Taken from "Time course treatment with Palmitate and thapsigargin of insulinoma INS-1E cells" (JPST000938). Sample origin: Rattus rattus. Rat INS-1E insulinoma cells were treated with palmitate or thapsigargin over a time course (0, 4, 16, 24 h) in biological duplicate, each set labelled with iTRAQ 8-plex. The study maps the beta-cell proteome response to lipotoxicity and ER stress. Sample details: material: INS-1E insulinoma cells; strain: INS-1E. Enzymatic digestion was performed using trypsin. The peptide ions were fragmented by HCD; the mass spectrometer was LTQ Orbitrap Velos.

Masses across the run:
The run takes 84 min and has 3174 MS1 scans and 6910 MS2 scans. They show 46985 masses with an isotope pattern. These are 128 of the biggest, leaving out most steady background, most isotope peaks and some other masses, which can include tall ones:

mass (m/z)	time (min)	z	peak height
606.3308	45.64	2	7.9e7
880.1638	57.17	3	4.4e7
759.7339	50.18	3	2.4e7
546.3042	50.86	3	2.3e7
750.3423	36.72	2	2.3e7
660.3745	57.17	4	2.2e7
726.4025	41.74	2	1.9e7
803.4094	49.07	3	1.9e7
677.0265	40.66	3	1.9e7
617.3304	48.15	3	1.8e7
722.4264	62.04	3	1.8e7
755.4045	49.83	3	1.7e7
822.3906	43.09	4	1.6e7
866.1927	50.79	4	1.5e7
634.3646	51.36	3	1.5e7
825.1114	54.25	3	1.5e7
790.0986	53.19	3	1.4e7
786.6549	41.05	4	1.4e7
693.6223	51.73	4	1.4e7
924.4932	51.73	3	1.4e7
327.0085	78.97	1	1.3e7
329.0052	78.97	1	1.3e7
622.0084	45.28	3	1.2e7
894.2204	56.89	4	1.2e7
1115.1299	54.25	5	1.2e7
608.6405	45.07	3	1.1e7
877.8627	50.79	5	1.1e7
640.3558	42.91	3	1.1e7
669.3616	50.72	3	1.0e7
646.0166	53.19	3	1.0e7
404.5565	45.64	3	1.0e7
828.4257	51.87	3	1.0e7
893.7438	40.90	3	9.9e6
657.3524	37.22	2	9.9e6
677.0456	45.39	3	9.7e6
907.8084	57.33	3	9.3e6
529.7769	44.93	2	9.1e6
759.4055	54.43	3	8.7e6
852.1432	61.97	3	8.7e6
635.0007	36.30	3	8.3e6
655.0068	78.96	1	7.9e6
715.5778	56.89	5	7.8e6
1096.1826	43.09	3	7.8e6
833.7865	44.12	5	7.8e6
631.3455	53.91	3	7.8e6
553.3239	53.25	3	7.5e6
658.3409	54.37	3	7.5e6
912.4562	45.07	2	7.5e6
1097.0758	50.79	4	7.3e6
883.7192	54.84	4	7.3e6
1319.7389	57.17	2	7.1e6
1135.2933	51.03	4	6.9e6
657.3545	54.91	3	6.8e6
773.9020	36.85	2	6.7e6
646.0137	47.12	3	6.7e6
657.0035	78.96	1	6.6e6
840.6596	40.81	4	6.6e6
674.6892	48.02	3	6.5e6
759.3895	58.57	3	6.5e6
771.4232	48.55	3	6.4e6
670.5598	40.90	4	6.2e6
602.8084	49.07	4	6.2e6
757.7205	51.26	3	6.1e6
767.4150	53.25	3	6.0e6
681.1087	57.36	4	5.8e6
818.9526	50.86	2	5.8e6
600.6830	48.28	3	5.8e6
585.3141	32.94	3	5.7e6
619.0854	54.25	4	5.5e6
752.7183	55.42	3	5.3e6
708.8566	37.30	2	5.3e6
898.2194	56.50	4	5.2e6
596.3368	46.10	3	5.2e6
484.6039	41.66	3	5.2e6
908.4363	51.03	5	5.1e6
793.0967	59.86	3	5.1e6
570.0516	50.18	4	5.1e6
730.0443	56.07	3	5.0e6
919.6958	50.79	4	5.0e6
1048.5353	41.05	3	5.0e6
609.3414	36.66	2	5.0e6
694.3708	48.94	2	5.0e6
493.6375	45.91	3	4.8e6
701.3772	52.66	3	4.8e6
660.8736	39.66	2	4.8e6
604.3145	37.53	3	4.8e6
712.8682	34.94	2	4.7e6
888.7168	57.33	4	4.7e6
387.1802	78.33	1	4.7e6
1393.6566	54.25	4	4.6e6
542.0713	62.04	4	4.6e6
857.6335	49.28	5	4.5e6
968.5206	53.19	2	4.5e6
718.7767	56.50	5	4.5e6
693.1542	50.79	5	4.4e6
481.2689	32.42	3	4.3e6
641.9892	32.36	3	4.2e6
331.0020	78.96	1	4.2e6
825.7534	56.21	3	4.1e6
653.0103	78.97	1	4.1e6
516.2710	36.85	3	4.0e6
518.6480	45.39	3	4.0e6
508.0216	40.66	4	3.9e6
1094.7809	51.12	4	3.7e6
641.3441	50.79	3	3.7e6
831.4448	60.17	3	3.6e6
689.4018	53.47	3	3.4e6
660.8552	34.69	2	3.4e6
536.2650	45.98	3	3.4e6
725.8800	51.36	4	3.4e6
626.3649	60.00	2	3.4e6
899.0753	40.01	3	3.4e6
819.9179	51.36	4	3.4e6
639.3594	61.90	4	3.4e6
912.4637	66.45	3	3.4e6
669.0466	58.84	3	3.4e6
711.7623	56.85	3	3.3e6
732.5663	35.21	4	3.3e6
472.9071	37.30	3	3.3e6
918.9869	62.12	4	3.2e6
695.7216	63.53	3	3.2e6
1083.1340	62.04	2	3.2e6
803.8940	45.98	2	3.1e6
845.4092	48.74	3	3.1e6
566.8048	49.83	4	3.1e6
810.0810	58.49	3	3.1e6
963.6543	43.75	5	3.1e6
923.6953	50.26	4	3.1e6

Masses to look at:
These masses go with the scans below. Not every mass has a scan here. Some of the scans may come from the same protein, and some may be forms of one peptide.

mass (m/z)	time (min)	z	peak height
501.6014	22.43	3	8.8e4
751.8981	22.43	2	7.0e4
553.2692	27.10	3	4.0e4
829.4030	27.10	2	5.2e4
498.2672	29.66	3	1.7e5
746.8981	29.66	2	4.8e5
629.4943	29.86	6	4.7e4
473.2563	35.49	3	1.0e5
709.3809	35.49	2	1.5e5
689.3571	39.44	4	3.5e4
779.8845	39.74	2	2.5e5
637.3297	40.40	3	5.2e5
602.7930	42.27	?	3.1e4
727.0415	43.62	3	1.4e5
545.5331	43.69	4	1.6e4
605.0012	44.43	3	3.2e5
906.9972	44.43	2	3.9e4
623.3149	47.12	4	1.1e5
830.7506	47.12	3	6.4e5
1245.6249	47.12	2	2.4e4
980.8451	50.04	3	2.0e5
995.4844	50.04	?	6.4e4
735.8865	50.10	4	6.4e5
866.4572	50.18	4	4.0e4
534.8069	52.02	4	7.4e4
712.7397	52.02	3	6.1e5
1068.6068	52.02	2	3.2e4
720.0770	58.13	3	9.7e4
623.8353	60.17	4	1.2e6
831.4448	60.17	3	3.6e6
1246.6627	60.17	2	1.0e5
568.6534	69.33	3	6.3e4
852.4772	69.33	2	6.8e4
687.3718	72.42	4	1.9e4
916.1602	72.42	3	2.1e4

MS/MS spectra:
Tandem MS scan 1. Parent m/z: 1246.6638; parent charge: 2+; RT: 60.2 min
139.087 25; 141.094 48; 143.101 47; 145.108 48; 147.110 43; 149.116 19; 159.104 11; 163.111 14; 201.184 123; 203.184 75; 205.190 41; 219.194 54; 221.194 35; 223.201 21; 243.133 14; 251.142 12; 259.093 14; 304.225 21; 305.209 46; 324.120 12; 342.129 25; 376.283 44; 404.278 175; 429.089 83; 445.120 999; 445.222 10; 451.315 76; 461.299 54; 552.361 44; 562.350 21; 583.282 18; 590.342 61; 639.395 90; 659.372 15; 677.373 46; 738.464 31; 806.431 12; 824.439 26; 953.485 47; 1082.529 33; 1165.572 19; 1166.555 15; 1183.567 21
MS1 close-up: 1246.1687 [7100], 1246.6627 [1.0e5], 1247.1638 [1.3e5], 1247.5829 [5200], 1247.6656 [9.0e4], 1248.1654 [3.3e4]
Leading candidate: (itraq8)-VGESFEETLEETVVSTK(itraq8)
Conf.: very high, 99%
Interpreted peaks: cleaved tag at 305.209 | a(1) at 376.283 | b(1) at 404.278 | y(1) at 451.315 | b(2) at 461.299 | y(2) at 552.361 | a(3) at 562.350 | b(3) at 590.342 | y(3) at 639.395 | b(4)-H2O at 659.372 | b(4) at 677.373 | y(4) at 738.464 | b(5)-H2O at 806.431 | b(5) at 824.439 | b(6) at 953.485 | b(7) at 1082.529 | b(8)-H2O at 1165.572 | b(8) at 1183.567

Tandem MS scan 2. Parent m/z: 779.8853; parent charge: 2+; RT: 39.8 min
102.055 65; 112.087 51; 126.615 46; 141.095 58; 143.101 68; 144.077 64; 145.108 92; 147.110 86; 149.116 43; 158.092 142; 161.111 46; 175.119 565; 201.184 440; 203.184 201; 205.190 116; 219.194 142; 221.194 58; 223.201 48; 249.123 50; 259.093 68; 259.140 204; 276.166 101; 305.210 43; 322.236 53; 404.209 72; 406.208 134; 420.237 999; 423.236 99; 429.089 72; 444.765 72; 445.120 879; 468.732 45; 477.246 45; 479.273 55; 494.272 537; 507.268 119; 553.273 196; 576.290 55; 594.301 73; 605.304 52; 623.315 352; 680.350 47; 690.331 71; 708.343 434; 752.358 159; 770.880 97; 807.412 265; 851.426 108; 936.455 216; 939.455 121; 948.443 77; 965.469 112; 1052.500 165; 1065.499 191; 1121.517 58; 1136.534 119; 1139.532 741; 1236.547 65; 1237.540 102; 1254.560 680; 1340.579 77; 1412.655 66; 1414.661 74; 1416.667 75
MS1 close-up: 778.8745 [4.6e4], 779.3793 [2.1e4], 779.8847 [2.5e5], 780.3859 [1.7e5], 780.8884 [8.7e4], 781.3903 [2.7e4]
Leading candidate: (itraq8)-DSSNVEEAFTR
Conf.: very high, 99%
Interpreted peaks: immonium E at 102.055 | immonium R-NH3 at 112.087 | y(1)-NH3 at 158.092 | y(1) at 175.119 | FT internal at 249.123 | EE internal at 259.093 | y(2)-NH3 at 259.140 | y(2) at 276.166 | cleaved tag at 305.210 | y(3)-NH3 at 406.208 | b(1) at 420.237 | y(3) at 423.236 | y(4)-NH3 at 477.246 | a(2) at 479.273 | y(4) at 494.272 | b(2) at 507.268 | b(3)-H2O at 576.290 | b(3) at 594.301 | y(5)-H2O at 605.304 | y(5) at 623.315 | a(4) at 680.350 | b(4)-H2O at 690.331 | b(4) at 708.343 | y(6) at 752.358 | parent-H2O^2 at 770.880 | b(5) at 807.412 | y(7) at 851.426 | b(6) at 936.455 | y(8)-NH3 at 948.443 | y(8) at 965.469 | y(9) at 1052.500 | b(7) at 1065.499 | y(10)-H2O at 1121.517 | b(8) at 1136.534 | y(10) at 1139.532

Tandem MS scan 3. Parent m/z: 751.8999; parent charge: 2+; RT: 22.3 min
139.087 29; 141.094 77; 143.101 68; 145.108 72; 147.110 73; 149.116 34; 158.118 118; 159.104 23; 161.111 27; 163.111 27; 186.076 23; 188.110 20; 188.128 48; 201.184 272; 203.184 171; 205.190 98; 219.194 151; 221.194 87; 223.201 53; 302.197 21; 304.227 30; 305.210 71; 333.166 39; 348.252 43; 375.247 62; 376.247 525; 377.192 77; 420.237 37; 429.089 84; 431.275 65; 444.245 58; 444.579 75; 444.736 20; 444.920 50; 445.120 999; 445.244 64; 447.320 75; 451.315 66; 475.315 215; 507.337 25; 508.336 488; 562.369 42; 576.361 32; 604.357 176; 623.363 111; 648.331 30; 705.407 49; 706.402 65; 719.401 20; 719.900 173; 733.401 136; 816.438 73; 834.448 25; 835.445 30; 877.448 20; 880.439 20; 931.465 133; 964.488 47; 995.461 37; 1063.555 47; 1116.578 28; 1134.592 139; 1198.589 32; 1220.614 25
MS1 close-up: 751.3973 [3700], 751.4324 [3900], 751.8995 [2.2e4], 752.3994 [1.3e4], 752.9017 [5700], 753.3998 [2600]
Leading candidate: (itraq8)-AVEEM(ox)N(deam)GK(itraq8)
Conf.: very high, 99%
Interpreted peaks: cleaved tag at 305.210 | a(1) at 348.252 | b(1) at 376.247 | y(4)-NH3^2 at 377.192 | a(2) at 447.320 | y(1) at 451.315 | b(2) at 475.315 | y(2) at 508.336 | a(3) at 576.361 | b(3) at 604.357 | y(3) at 623.363 | a(4) at 705.407 | y(4)-CH4SO at 706.402 | parent-CH4SO^2 at 719.900 | b(4) at 733.401 | b(5)-CH4SO at 816.438 | y(5)-CH4SO at 835.445 | b(5) at 880.439 | b(6)-CH4SO at 931.465 | y(6)-CH4SO at 964.488 | b(6) at 995.461 | y(7)-CH4SO at 1063.555

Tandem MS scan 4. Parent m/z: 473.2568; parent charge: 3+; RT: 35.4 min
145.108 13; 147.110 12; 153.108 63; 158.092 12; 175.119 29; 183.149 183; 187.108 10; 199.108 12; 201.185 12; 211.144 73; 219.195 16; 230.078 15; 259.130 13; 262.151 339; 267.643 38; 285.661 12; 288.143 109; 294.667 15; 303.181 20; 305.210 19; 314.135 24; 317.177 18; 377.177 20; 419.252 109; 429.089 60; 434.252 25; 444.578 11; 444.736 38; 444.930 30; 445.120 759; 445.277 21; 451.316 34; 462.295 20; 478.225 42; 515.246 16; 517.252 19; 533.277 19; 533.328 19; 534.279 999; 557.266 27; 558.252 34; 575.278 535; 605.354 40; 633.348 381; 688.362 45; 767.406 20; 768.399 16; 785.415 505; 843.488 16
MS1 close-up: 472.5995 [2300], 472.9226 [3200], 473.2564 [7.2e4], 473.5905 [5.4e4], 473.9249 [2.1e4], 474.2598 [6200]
Leading candidate: (itraq8)-NDVPLPTDSR
Conf.: very high, 99%
Interpreted peaks: y(1)-NH3 at 158.092 | y(1) at 175.119 | PL-CO internal at 183.149 | PT internal at 199.108 | PL internal at 211.144 | y(2) at 262.151 | y(5)^2 at 288.143 | cleaved tag at 305.210 | PTD internal at 314.135 | y(3) at 377.177 | b(1) at 419.252 | y(4) at 478.225 | b(2)-NH3 at 517.252 | b(2) at 534.279 | y(5)-H2O at 557.266 | y(5)-NH3 at 558.252 | y(5) at 575.278 | a(3) at 605.354 | b(3) at 633.348 | y(6) at 688.362 | y(7)-H2O at 767.406 | y(7)-H2O M+1 at 768.399 | y(7) at 785.415 | b(5) at 843.488

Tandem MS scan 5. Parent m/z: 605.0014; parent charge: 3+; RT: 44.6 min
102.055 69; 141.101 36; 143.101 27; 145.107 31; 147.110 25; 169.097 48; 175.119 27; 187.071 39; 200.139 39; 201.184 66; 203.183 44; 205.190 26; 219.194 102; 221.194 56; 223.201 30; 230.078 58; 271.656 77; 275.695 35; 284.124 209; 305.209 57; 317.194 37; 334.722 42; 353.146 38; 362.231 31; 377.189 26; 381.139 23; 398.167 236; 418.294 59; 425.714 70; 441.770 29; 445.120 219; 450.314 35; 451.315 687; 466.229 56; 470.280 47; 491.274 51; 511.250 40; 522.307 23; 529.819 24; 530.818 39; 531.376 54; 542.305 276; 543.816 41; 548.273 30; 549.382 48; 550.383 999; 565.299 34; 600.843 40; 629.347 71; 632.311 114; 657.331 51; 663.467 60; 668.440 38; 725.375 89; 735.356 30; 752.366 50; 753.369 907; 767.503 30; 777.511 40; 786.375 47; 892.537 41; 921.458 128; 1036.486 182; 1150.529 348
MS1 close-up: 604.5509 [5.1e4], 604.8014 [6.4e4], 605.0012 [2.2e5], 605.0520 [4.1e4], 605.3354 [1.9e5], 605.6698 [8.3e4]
Leading candidate: (itraq8)-GEDFPAN(deam)NIVK(itraq8)
Conf.: very high, 98%
Interpreted peaks: immonium E at 102.055 | PA-CO internal at 141.101 | PA internal at 169.097 | AN(deam) internal at 187.071 | N(deam)N internal at 230.078 | y(2)^2 at 275.695 | PAN(deam) internal at 284.124 | cleaved tag at 305.209 | b(1) at 362.231 | PAN(deam)N internal at 398.167 | y(1) at 451.315 | b(2) at 491.274 | PAN(deam)NI internal at 511.250 | y(7)-NH3^2 at 522.307 | y(7)^2 at 530.818 | y(2) at 550.383 | y(3) at 663.467 | a(4) at 725.375 | b(4)-H2O at 735.356 | b(4) at 753.369 | y(4) at 777.511 | y(5) at 892.537 | b(6) at 921.458 | b(7) at 1036.486 | b(8) at 1150.529

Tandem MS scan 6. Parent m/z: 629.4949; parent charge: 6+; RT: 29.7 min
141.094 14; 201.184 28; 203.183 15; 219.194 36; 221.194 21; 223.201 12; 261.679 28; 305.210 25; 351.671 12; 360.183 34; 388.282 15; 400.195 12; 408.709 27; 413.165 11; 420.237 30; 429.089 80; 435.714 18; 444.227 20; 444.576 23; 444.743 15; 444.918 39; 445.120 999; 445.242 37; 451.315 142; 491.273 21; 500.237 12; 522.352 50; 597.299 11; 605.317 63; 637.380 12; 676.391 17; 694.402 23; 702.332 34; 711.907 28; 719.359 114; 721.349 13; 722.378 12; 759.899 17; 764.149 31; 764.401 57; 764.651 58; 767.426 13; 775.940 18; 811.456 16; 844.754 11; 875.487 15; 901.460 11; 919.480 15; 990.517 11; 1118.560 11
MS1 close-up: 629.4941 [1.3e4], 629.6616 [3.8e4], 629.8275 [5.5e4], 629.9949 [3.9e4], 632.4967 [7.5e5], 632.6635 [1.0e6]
Leading candidate: no confident match

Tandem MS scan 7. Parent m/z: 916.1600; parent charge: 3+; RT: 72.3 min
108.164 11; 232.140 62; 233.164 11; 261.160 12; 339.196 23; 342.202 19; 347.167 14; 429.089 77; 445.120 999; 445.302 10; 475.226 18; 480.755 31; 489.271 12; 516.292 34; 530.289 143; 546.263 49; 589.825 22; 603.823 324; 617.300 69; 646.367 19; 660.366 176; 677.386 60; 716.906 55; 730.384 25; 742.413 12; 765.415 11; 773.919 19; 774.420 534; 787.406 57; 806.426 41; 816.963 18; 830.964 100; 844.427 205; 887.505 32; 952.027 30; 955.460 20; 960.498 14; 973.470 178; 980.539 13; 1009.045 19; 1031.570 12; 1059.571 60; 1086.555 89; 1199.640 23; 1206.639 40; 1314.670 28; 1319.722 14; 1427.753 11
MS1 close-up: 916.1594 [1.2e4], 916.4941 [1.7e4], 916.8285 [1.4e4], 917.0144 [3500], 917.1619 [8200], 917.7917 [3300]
Leading candidate: (itraq8)-RTDEPGVFILDLLEGGLAAQDGR
Conf.: very high, 99%
Interpreted peaks: y(2) at 232.140 | FI-CO internal at 233.164 | FI internal at 261.160 | b(3)^2 at 339.196 | ILD internal at 342.202 | y(3) at 347.167 | y(4) at 475.226 | b(6)^2 at 480.755 | FILD internal at 489.271 | b(7)^2 at 530.289 | y(5) at 546.263 | b(8)^2 at 603.823 | y(6) at 617.300 | b(9)^2 at 660.366 | b(3) at 677.386 | b(10)^2 at 716.906 | y(7) at 730.384 | b(11)-H2O^2 at 765.415 | b(11)^2 at 774.420 | y(8) at 787.406 | b(4) at 806.426 | b(12)^2 at 830.964 | y(9) at 844.427 | b(13)^2 at 887.505 | b(14)^2 at 952.027 | y(10)-H2O at 955.460 | b(6) at 960.498 | y(10) at 973.470 | b(15)^2 at 980.539 | b(16)^2 at 1009.045 | a(7) at 1031.570 | b(7) at 1059.571 | y(11) at 1086.555 | y(12) at 1199.640 | b(8) at 1206.639 | y(13) at 1314.670 | b(9) at 1319.722 | y(14) at 1427.753

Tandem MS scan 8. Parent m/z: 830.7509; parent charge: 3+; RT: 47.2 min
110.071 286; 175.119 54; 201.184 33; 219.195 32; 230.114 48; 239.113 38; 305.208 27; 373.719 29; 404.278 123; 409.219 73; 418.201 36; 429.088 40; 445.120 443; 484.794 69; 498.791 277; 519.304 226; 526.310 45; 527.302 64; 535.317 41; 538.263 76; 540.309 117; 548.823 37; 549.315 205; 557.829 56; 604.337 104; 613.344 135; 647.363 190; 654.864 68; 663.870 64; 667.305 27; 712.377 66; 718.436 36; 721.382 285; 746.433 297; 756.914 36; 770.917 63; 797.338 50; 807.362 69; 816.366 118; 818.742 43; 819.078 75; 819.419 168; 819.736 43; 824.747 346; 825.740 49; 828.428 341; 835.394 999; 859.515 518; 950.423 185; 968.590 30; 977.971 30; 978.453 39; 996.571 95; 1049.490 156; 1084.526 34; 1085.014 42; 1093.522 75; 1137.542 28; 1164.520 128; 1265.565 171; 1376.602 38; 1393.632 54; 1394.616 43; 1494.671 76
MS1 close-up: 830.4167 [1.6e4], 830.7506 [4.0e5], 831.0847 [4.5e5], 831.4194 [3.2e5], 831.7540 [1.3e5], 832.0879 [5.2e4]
Leading candidate: (itraq8)-VDQVLHTQTDVDPAEEYAR
Conf.: very high, 99%
Interpreted peaks: immonium H at 110.071 | y(1) at 175.119 | TQ internal at 230.114 | HT internal at 239.113 | cleaved tag at 305.208 | b(1) at 404.278 | y(3) at 409.219 | y(7)^2 at 418.201 | b(6)^2 at 498.791 | b(2) at 519.304 | y(4) at 538.263 | b(7)-H2O^2 at 540.309 | b(7)^2 at 549.315 | b(8)-H2O^2 at 604.337 | b(8)^2 at 613.344 | b(3) at 647.363 | b(9)-H2O^2 at 654.864 | b(9)^2 at 663.870 | y(5) at 667.305 | b(10)-H2O^2 at 712.377 | a(4) at 718.436 | b(10)^2 at 721.382 | b(4) at 746.433 | b(11)^2 at 770.917 | y(14)-H2O^2 at 807.362 | y(14)^2 at 816.366 | b(12)-H2O^2 at 819.419 | parent-H2O^3 at 824.747 | b(12)^2 at 828.428 | y(7) at 835.394 | b(5) at 859.515 | y(8) at 950.423 | a(6) at 968.590 | y(17)-NH3^2 at 977.971 | b(6) at 996.571 | y(9) at 1049.490 | y(10) at 1164.520 | y(11) at 1265.565 | y(12)-NH3 at 1376.602 | y(12) at 1393.632 | y(12) M+1 at 1394.616 | y(13) at 1494.671

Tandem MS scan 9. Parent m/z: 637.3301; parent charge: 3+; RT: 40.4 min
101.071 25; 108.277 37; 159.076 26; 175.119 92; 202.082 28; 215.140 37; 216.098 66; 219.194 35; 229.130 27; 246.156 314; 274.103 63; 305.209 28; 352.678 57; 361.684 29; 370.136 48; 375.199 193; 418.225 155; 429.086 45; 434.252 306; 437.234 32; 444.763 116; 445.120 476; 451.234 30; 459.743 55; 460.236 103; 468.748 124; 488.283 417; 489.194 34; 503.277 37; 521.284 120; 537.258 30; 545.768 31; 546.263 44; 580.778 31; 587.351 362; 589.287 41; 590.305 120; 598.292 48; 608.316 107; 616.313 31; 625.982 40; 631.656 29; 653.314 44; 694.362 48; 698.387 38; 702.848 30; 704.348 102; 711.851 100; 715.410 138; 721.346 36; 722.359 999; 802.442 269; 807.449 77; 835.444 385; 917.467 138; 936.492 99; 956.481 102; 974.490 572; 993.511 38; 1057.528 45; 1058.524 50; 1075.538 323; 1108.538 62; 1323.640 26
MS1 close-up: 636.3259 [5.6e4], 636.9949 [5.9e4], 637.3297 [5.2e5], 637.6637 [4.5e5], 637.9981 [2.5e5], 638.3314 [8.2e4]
Leading candidate: (itraq8)-ESSNLTGDSQVLEAR
Conf.: very high, 99%
Interpreted peaks: immonium Q at 101.071 | TG internal at 159.076 | y(1) at 175.119 | SN internal at 202.082 | LT internal at 215.140 | SQ internal at 216.098 | y(2)-NH3 at 229.130 | y(2) at 246.156 | TGD internal at 274.103 | cleaved tag at 305.209 | y(3) at 375.199 | b(1) at 434.252 | y(4) at 488.283 | b(2)-H2O at 503.277 | b(2) at 521.284 | y(5) at 587.351 | b(3)-H2O at 590.305 | b(3) at 608.316 | parent-NH3^3 at 631.656 | a(4) at 694.362 | y(6)-NH3 at 698.387 | b(4)-H2O at 704.348 | y(6) at 715.410 | b(4) at 722.359 | y(7) at 802.442 | a(5) at 807.449 | b(5) at 835.444 | y(8) at 917.467 | b(6) at 936.492 | y(9)-H2O at 956.481 | y(9) at 974.490 | b(7) at 993.511 | y(10)-H2O at 1057.528 | y(10)-H2O M+1 at 1058.524 | y(10) at 1075.538 | b(8) at 1108.538 | b(10) at 1323.640

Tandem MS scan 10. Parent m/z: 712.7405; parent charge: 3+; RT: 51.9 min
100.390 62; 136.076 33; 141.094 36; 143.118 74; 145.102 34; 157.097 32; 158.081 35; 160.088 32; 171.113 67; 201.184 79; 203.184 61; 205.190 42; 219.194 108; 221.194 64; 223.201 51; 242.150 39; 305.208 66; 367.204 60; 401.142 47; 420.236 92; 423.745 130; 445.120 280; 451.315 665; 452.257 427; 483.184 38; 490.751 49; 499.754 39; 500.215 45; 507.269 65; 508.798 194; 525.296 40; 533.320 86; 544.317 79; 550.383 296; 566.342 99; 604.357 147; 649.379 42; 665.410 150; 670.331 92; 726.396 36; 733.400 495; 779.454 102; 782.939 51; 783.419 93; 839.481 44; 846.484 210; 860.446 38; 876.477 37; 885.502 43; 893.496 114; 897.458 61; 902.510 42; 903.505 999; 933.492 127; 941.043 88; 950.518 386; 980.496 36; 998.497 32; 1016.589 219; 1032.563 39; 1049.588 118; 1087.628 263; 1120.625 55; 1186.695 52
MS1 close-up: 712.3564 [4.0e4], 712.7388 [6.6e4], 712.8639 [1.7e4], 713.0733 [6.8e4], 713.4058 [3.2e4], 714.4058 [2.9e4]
Leading candidate: (itraq8)-DLAEIGIAVGNNDVK(itraq8)
Conf.: very high, 99%
Interpreted peaks: IG-CO internal at 143.118 | VG internal at 157.097 | IG internal at 171.113 | GIA internal at 242.150 | cleaved tag at 305.208 | GNND internal at 401.142 | b(1) at 420.236 | y(1) at 451.315 | y(7)^2 at 525.296 | b(2) at 533.320 | y(2) at 550.383 | b(3) at 604.357 | y(3) at 665.410 | b(4) at 733.400 | y(4) at 779.454 | b(5) at 846.484 | y(5)-NH3 at 876.477 | b(6)-H2O at 885.502 | y(5) at 893.496 | b(6) at 903.505 | y(6)-NH3 at 933.492 | y(6) at 950.518 | b(7) at 1016.589 | y(7)-NH3 at 1032.563 | y(7) at 1049.588 | b(8) at 1087.628 | y(8) at 1120.625 | b(9) at 1186.695

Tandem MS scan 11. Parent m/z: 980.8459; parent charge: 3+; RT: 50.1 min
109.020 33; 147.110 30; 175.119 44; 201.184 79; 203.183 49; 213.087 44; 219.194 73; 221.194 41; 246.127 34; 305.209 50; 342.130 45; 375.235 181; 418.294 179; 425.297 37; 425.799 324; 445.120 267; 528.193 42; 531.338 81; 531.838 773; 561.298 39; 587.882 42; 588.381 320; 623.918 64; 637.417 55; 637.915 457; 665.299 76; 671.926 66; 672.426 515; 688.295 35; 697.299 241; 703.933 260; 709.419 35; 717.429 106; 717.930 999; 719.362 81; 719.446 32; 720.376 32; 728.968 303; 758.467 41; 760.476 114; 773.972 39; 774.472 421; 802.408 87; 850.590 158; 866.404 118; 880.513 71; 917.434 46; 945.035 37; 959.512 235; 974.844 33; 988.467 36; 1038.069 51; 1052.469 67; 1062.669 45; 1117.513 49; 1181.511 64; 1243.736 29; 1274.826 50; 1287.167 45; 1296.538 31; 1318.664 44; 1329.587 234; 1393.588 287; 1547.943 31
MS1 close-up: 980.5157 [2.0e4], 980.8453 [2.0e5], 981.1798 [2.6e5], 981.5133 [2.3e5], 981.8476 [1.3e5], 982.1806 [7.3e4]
Leading candidate: (itraq8)-LK(itraq8)PDIVC(cam)IPDEADM(ox)GTADSLR
Conf.: very high, 99%
Interpreted peaks: y(1) at 175.119 | PD internal at 213.087 | cleaved tag at 305.209 | PDE internal at 342.130 | y(3) at 375.235 | b(1) at 418.294 | b(2)^2 at 425.799 | PDEAD internal at 528.193 | b(4)^2 at 531.838 | y(5) at 561.298 | b(5)^2 at 588.381 | b(6)^2 at 637.915 | y(18)^3 at 665.299 | y(13)-H2O^2 at 688.295 | y(13)^2 at 697.299 | b(7)-NH3^2 at 709.419 | b(7)^2 at 717.930 | y(7) at 719.362 | y(7) M+1 at 720.376 | K(itraq8)PDI internal at 758.467 | b(8)^2 at 774.472 | y(8)-CH4SO at 802.408 | b(2) at 850.590 | y(8) at 866.404 | b(10)^2 at 880.513 | y(9)-CH4SO at 917.434 | b(11)^2 at 945.035 | parent-CH4SO^3 at 959.512 | parent-H2O^3 at 974.844 | y(10)-CH4SO at 988.467 | b(13)^2 at 1038.069 | y(10) at 1052.469 | b(4) at 1062.669 | y(11)-CH4SO at 1117.513 | y(11) at 1181.511 | b(6) at 1274.826 | y(12) at 1296.538 | b(19)-NH3^2 at 1318.664 | y(13)-CH4SO at 1329.587 | y(13) at 1393.588 | b(8) at 1547.943

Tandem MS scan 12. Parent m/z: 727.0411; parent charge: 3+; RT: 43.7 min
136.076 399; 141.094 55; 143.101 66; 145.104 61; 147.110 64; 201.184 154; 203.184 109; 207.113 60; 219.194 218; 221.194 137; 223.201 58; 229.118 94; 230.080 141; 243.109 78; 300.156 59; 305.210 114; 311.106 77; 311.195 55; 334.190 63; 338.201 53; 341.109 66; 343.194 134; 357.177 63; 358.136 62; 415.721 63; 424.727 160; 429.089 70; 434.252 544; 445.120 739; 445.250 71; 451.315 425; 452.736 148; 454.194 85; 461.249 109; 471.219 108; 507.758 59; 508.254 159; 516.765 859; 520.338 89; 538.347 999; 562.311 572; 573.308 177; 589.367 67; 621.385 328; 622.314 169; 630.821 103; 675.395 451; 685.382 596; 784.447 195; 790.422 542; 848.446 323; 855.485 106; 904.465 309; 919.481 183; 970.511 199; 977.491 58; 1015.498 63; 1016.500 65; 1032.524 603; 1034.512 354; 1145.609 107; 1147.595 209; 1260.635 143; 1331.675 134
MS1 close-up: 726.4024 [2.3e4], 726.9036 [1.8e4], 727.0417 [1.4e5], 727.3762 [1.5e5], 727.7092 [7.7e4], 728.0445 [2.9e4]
Leading candidate: (itraq8)-EQLDNQLDAYM(ox)SK(itraq8)
Conf.: very high, 99%
Interpreted peaks: immonium Y at 136.076 | LD internal at 229.118 | DN internal at 230.080 | NQ internal at 243.109 | LDA internal at 300.156 | cleaved tag at 305.210 | YM(ox) internal at 311.106 | y(3)-CH4SO^2 at 311.195 | y(3)-H2O^2 at 334.190 | y(3)^2 at 343.194 | QLD internal at 357.177 | DNQ internal at 358.136 | y(4)-H2O^2 at 415.721 | y(4)^2 at 424.727 | b(1) at 434.252 | y(1) at 451.315 | QLDN internal at 471.219 | y(2)-H2O at 520.338 | y(2) at 538.347 | b(2) at 562.311 | y(3)-CH4SO at 621.385 | b(3) at 675.395 | y(3) at 685.382 | y(4)-CH4SO at 784.447 | b(4) at 790.422 | y(4) at 848.446 | y(5)-CH4SO at 855.485 | b(5) at 904.465 | y(5) at 919.481 | y(6)-CH4SO at 970.511 | b(6)-NH3 at 1015.498 | y(6)-H2O at 1016.500 | b(6) at 1032.524 | y(6) at 1034.512 | b(7) at 1145.609 | y(7) at 1147.595 | b(8) at 1260.635 | b(9) at 1331.675

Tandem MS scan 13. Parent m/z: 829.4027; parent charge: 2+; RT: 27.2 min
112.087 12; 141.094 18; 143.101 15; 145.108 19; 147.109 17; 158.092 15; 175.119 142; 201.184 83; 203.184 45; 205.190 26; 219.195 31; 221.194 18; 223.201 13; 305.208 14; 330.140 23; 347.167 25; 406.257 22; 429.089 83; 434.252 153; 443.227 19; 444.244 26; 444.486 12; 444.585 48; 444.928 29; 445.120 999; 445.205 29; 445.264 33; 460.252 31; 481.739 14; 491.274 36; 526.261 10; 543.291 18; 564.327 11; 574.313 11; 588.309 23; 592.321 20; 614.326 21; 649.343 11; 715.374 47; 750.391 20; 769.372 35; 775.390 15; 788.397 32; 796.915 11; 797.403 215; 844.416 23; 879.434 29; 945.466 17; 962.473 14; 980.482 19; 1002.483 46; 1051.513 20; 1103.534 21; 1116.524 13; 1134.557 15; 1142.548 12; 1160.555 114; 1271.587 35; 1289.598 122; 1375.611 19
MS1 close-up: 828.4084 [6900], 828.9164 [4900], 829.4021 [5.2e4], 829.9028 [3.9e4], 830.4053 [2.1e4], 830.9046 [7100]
Leading candidate: (itraq8)-EGTGTETAM(ox)IGDR
Conf.: very high, 99%
Interpreted peaks: immonium R-NH3 at 112.087 | y(1)-NH3 at 158.092 | y(1) at 175.119 | cleaved tag at 305.208 | y(3)-NH3 at 330.140 | y(3) at 347.167 | a(1) at 406.257 | b(1) at 434.252 | y(4)-NH3 at 443.227 | y(4) at 460.252 | b(2) at 491.274 | y(5)-CH4SO at 543.291 | a(3) at 564.327 | b(3)-H2O at 574.313 | b(3) at 592.321 | y(6)-CH4SO at 614.326 | b(4) at 649.343 | y(7)-CH4SO at 715.374 | b(5) at 750.391 | parent-CH4SO^2 at 797.403 | y(8)-CH4SO at 844.416 | b(6) at 879.434 | y(9)-CH4SO at 945.466 | b(7)-H2O at 962.473 | b(7) at 980.482 | y(10)-CH4SO at 1002.483 | b(8) at 1051.513 | y(11)-CH4SO at 1103.534 | b(9)-CH4SO at 1134.557 | y(12)-CH4SO at 1160.555

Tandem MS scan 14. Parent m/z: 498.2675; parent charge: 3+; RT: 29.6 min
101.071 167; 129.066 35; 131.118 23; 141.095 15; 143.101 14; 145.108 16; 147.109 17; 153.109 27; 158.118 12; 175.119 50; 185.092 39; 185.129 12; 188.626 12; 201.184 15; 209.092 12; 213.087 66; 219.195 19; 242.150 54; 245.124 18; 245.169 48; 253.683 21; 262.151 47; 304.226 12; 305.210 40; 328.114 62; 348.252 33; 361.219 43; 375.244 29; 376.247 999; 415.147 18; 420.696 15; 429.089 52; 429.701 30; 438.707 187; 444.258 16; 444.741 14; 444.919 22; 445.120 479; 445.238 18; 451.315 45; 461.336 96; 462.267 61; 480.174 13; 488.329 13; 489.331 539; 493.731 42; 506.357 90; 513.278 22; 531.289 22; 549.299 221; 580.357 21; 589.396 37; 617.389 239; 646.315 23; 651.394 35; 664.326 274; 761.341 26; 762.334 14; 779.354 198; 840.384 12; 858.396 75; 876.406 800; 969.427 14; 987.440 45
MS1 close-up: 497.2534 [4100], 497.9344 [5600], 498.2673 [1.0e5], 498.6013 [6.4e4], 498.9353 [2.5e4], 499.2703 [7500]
Leading candidate: (itraq8)-ALQPDDSTVSR
Conf.: very high, 99%
Interpreted peaks: immonium Q at 101.071 | y(1) at 175.119 | PD-CO internal at 185.092 | PD internal at 213.087 | LQ internal at 242.150 | y(2)-NH3 at 245.124 | y(2) at 262.151 | cleaved tag at 305.210 | PDD internal at 328.114 | a(1) at 348.252 | y(3) at 361.219 | b(1) at 376.247 | PDDS internal at 415.147 | y(8)-H2O^2 at 429.701 | y(8)^2 at 438.707 | y(4)-H2O at 444.258 | y(4)-NH3 at 445.238 | a(2) at 461.336 | y(4) at 462.267 | b(2) at 489.331 | y(9)-H2O^2 at 493.731 | y(5)-H2O at 531.289 | y(5) at 549.299 | a(3) at 589.396 | b(3) at 617.389 | y(6)-H2O at 646.315 | y(6) at 664.326 | y(7)-H2O at 761.341 | y(7)-H2O M+1 at 762.334 | y(7) at 779.354 | y(8)-H2O at 858.396 | y(8) at 876.406 | y(9)-NH3 at 987.440

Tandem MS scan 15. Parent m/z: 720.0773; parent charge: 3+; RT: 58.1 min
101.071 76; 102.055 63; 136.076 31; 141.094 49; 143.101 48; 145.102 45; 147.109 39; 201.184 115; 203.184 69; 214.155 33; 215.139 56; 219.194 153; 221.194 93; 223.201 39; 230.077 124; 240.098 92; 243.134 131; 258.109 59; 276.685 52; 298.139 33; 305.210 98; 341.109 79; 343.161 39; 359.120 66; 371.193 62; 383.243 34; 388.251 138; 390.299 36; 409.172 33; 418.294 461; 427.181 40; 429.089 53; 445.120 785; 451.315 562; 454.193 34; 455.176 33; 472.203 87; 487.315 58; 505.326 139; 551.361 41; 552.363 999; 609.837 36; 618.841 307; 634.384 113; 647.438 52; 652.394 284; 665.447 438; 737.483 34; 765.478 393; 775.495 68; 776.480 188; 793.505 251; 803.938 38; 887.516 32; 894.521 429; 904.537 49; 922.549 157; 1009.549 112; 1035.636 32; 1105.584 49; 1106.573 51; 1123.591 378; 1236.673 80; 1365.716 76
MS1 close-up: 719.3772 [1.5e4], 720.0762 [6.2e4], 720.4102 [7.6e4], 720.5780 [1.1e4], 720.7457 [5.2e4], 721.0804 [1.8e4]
Leading candidate: (itraq8)-ISFLEN(deam)NLEQLTK(itraq8)
Conf.: high, 90%
Competing matches: (itraq8)-ISFLENN(deam)LEQLTK(itraq8) [very low, 10%]
The fragments leave the site open.
Interpreted peaks, assuming the first: immonium Q at 101.071 | immonium E at 102.055 | LT internal at 215.139 | N(deam)N internal at 230.077 | EQ-H2O internal at 240.098 | LE internal at 243.134 | EQ internal at 258.109 | y(2)^2 at 276.685 | cleaved tag at 305.210 | EN(deam)N-H2O internal at 341.109 | N(deam)NL internal at 343.161 | EN(deam)N internal at 359.120 | LEQ internal at 371.193 | y(4)-H2O^2 at 388.251 | a(1) at 390.299 | b(1) at 418.294 | y(1) at 451.315 | LEN(deam)N internal at 472.203 | b(2)-H2O at 487.315 | b(2) at 505.326 | y(2) at 552.363 | b(3)-H2O at 634.384 | y(3)-H2O at 647.438 | b(3) at 652.394 | y(3) at 665.447 | a(4) at 737.483 | b(4) at 765.478 | y(4)-H2O at 775.495 | y(4)-NH3 at 776.480 | y(4) at 793.505 | b(5) at 894.521 | y(5)-H2O at 904.537 | y(5) at 922.549 | b(6) at 1009.549 | y(6) at 1035.636 | b(7)-H2O at 1105.584 | b(7)-NH3 at 1106.573 | b(7) at 1123.591 | b(8) at 1236.673 | b(9) at 1365.716

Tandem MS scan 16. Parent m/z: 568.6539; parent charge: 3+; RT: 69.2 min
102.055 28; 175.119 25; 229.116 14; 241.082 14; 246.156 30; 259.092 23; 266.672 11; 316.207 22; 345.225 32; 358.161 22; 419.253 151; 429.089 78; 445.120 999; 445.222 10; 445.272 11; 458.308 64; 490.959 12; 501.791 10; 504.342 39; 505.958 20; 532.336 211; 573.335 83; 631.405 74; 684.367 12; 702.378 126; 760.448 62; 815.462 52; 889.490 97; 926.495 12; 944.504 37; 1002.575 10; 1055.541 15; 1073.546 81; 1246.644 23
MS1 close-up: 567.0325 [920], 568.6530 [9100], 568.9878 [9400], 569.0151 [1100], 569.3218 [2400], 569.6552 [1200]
Leading candidate: (itraq8)-NIVEEIEDLVAR
Conf.: very high, 99%
Interpreted peaks: immonium E at 102.055 | y(1) at 175.119 | VE internal at 229.116 | EE-H2O internal at 241.082 | y(2) at 246.156 | EE internal at 259.092 | y(3) at 345.225 | VEE internal at 358.161 | b(1) at 419.253 | y(4) at 458.308 | a(2) at 504.342 | b(2) at 532.336 | y(5) at 573.335 | b(3) at 631.405 | y(6)-H2O at 684.367 | y(6) at 702.378 | b(4) at 760.448 | y(7) at 815.462 | b(5) at 889.490 | y(8)-H2O at 926.495 | y(8) at 944.504 | b(6) at 1002.575 | y(9)-H2O at 1055.541 | y(9) at 1073.546 | b(8) at 1246.644

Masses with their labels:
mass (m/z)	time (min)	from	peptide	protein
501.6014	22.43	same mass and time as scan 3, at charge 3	(itraq8)-AVEEM(ox)N(deam)GK(itraq8)	a variant or close relative of Pabpc1
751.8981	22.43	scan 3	(itraq8)-AVEEM(ox)N(deam)GK(itraq8)	a variant or close relative of Pabpc1
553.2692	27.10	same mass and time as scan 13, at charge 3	(itraq8)-EGTGTETAM(ox)IGDR	Fkbp4
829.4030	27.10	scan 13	(itraq8)-EGTGTETAM(ox)IGDR	Fkbp4
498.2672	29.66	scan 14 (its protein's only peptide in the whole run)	(itraq8)-ALQPDDSTVSR	Heatr6 (rests on one peptide)
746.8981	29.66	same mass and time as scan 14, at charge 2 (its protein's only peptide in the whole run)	(itraq8)-ALQPDDSTVSR	Heatr6 (rests on one peptide)
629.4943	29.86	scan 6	unassigned	-
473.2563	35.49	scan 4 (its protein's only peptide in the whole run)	(itraq8)-NDVPLPTDSR	Jam3 (rests on one peptide)
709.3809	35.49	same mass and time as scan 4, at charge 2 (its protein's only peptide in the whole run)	(itraq8)-NDVPLPTDSR	Jam3 (rests on one peptide)
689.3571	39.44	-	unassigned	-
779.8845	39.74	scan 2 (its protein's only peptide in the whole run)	(itraq8)-DSSNVEEAFTR	Isy1 (rests on one peptide)
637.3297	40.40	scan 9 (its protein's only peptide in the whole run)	(itraq8)-ESSNLTGDSQVLEAR	Syne1 (rests on one peptide)
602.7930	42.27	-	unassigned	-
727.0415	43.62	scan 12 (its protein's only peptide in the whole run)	(itraq8)-EQLDNQLDAYM(ox)SK(itraq8)	Chtop (rests on one peptide)
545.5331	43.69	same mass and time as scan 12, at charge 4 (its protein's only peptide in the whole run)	(itraq8)-EQLDNQLDAYM(ox)SK(itraq8)	Chtop (rests on one peptide)
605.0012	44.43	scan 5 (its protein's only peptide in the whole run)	(itraq8)-GEDFPAN(deam)NIVK(itraq8)	Ssr1 (rests on one peptide)
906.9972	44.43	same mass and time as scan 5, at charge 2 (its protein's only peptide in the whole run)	(itraq8)-GEDFPAN(deam)NIVK(itraq8)	Ssr1 (rests on one peptide)
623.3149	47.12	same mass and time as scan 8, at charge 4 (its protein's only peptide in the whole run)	(itraq8)-VDQVLHTQTDVDPAEEYAR	Thop1 (rests on one peptide)
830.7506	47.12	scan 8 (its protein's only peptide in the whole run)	(itraq8)-VDQVLHTQTDVDPAEEYAR	Thop1 (rests on one peptide)
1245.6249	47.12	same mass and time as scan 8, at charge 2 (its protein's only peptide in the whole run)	(itraq8)-VDQVLHTQTDVDPAEEYAR	Thop1 (rests on one peptide)
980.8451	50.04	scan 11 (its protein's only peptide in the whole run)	(itraq8)-LK(itraq8)PDIVC(cam)IPDEADM(ox)GTADSLR	Eif2b3 (rests on one peptide)
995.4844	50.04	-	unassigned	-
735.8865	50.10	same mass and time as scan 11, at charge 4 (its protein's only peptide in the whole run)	(itraq8)-LK(itraq8)PDIVC(cam)IPDEADM(ox)GTADSLR	Eif2b3 (rests on one peptide)
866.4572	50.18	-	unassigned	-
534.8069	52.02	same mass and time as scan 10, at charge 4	(itraq8)-DLAEIGIAVGNNDVK(itraq8)	Kif5b
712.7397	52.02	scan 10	(itraq8)-DLAEIGIAVGNNDVK(itraq8)	Kif5b
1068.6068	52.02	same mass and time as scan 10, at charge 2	(itraq8)-DLAEIGIAVGNNDVK(itraq8)	Kif5b
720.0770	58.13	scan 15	(itraq8)-ISFLEN(deam)NLEQLTK(itraq8) (site uncertain)	Kif5b (or a close relative)
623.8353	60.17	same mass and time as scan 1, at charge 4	(itraq8)-VGESFEETLEETVVSTK(itraq8)	Ina
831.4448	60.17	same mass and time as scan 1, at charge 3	(itraq8)-VGESFEETLEETVVSTK(itraq8)	Ina
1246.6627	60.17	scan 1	(itraq8)-VGESFEETLEETVVSTK(itraq8)	Ina
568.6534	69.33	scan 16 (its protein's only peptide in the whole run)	(itraq8)-NIVEEIEDLVAR	Rpn2 (rests on one peptide)
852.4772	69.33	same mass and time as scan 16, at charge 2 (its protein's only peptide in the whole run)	(itraq8)-NIVEEIEDLVAR	Rpn2 (rests on one peptide)
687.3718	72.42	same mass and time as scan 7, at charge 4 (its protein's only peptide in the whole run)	(itraq8)-RTDEPGVFILDLLEGGLAAQDGR	Lnx2 (rests on one peptide)
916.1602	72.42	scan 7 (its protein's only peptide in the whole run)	(itraq8)-RTDEPGVFILDLLEGGLAAQDGR	Lnx2 (rests on one peptide)

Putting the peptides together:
- Scans 10 and 15: 2 peptides of Kinesin-1 heavy chain (Kif5b, Q2PQA9, Rattus norvegicus). These scans cover residues 561-575 and 832-844 of its 963 residues. 1 of the peptides could also come from a close relative.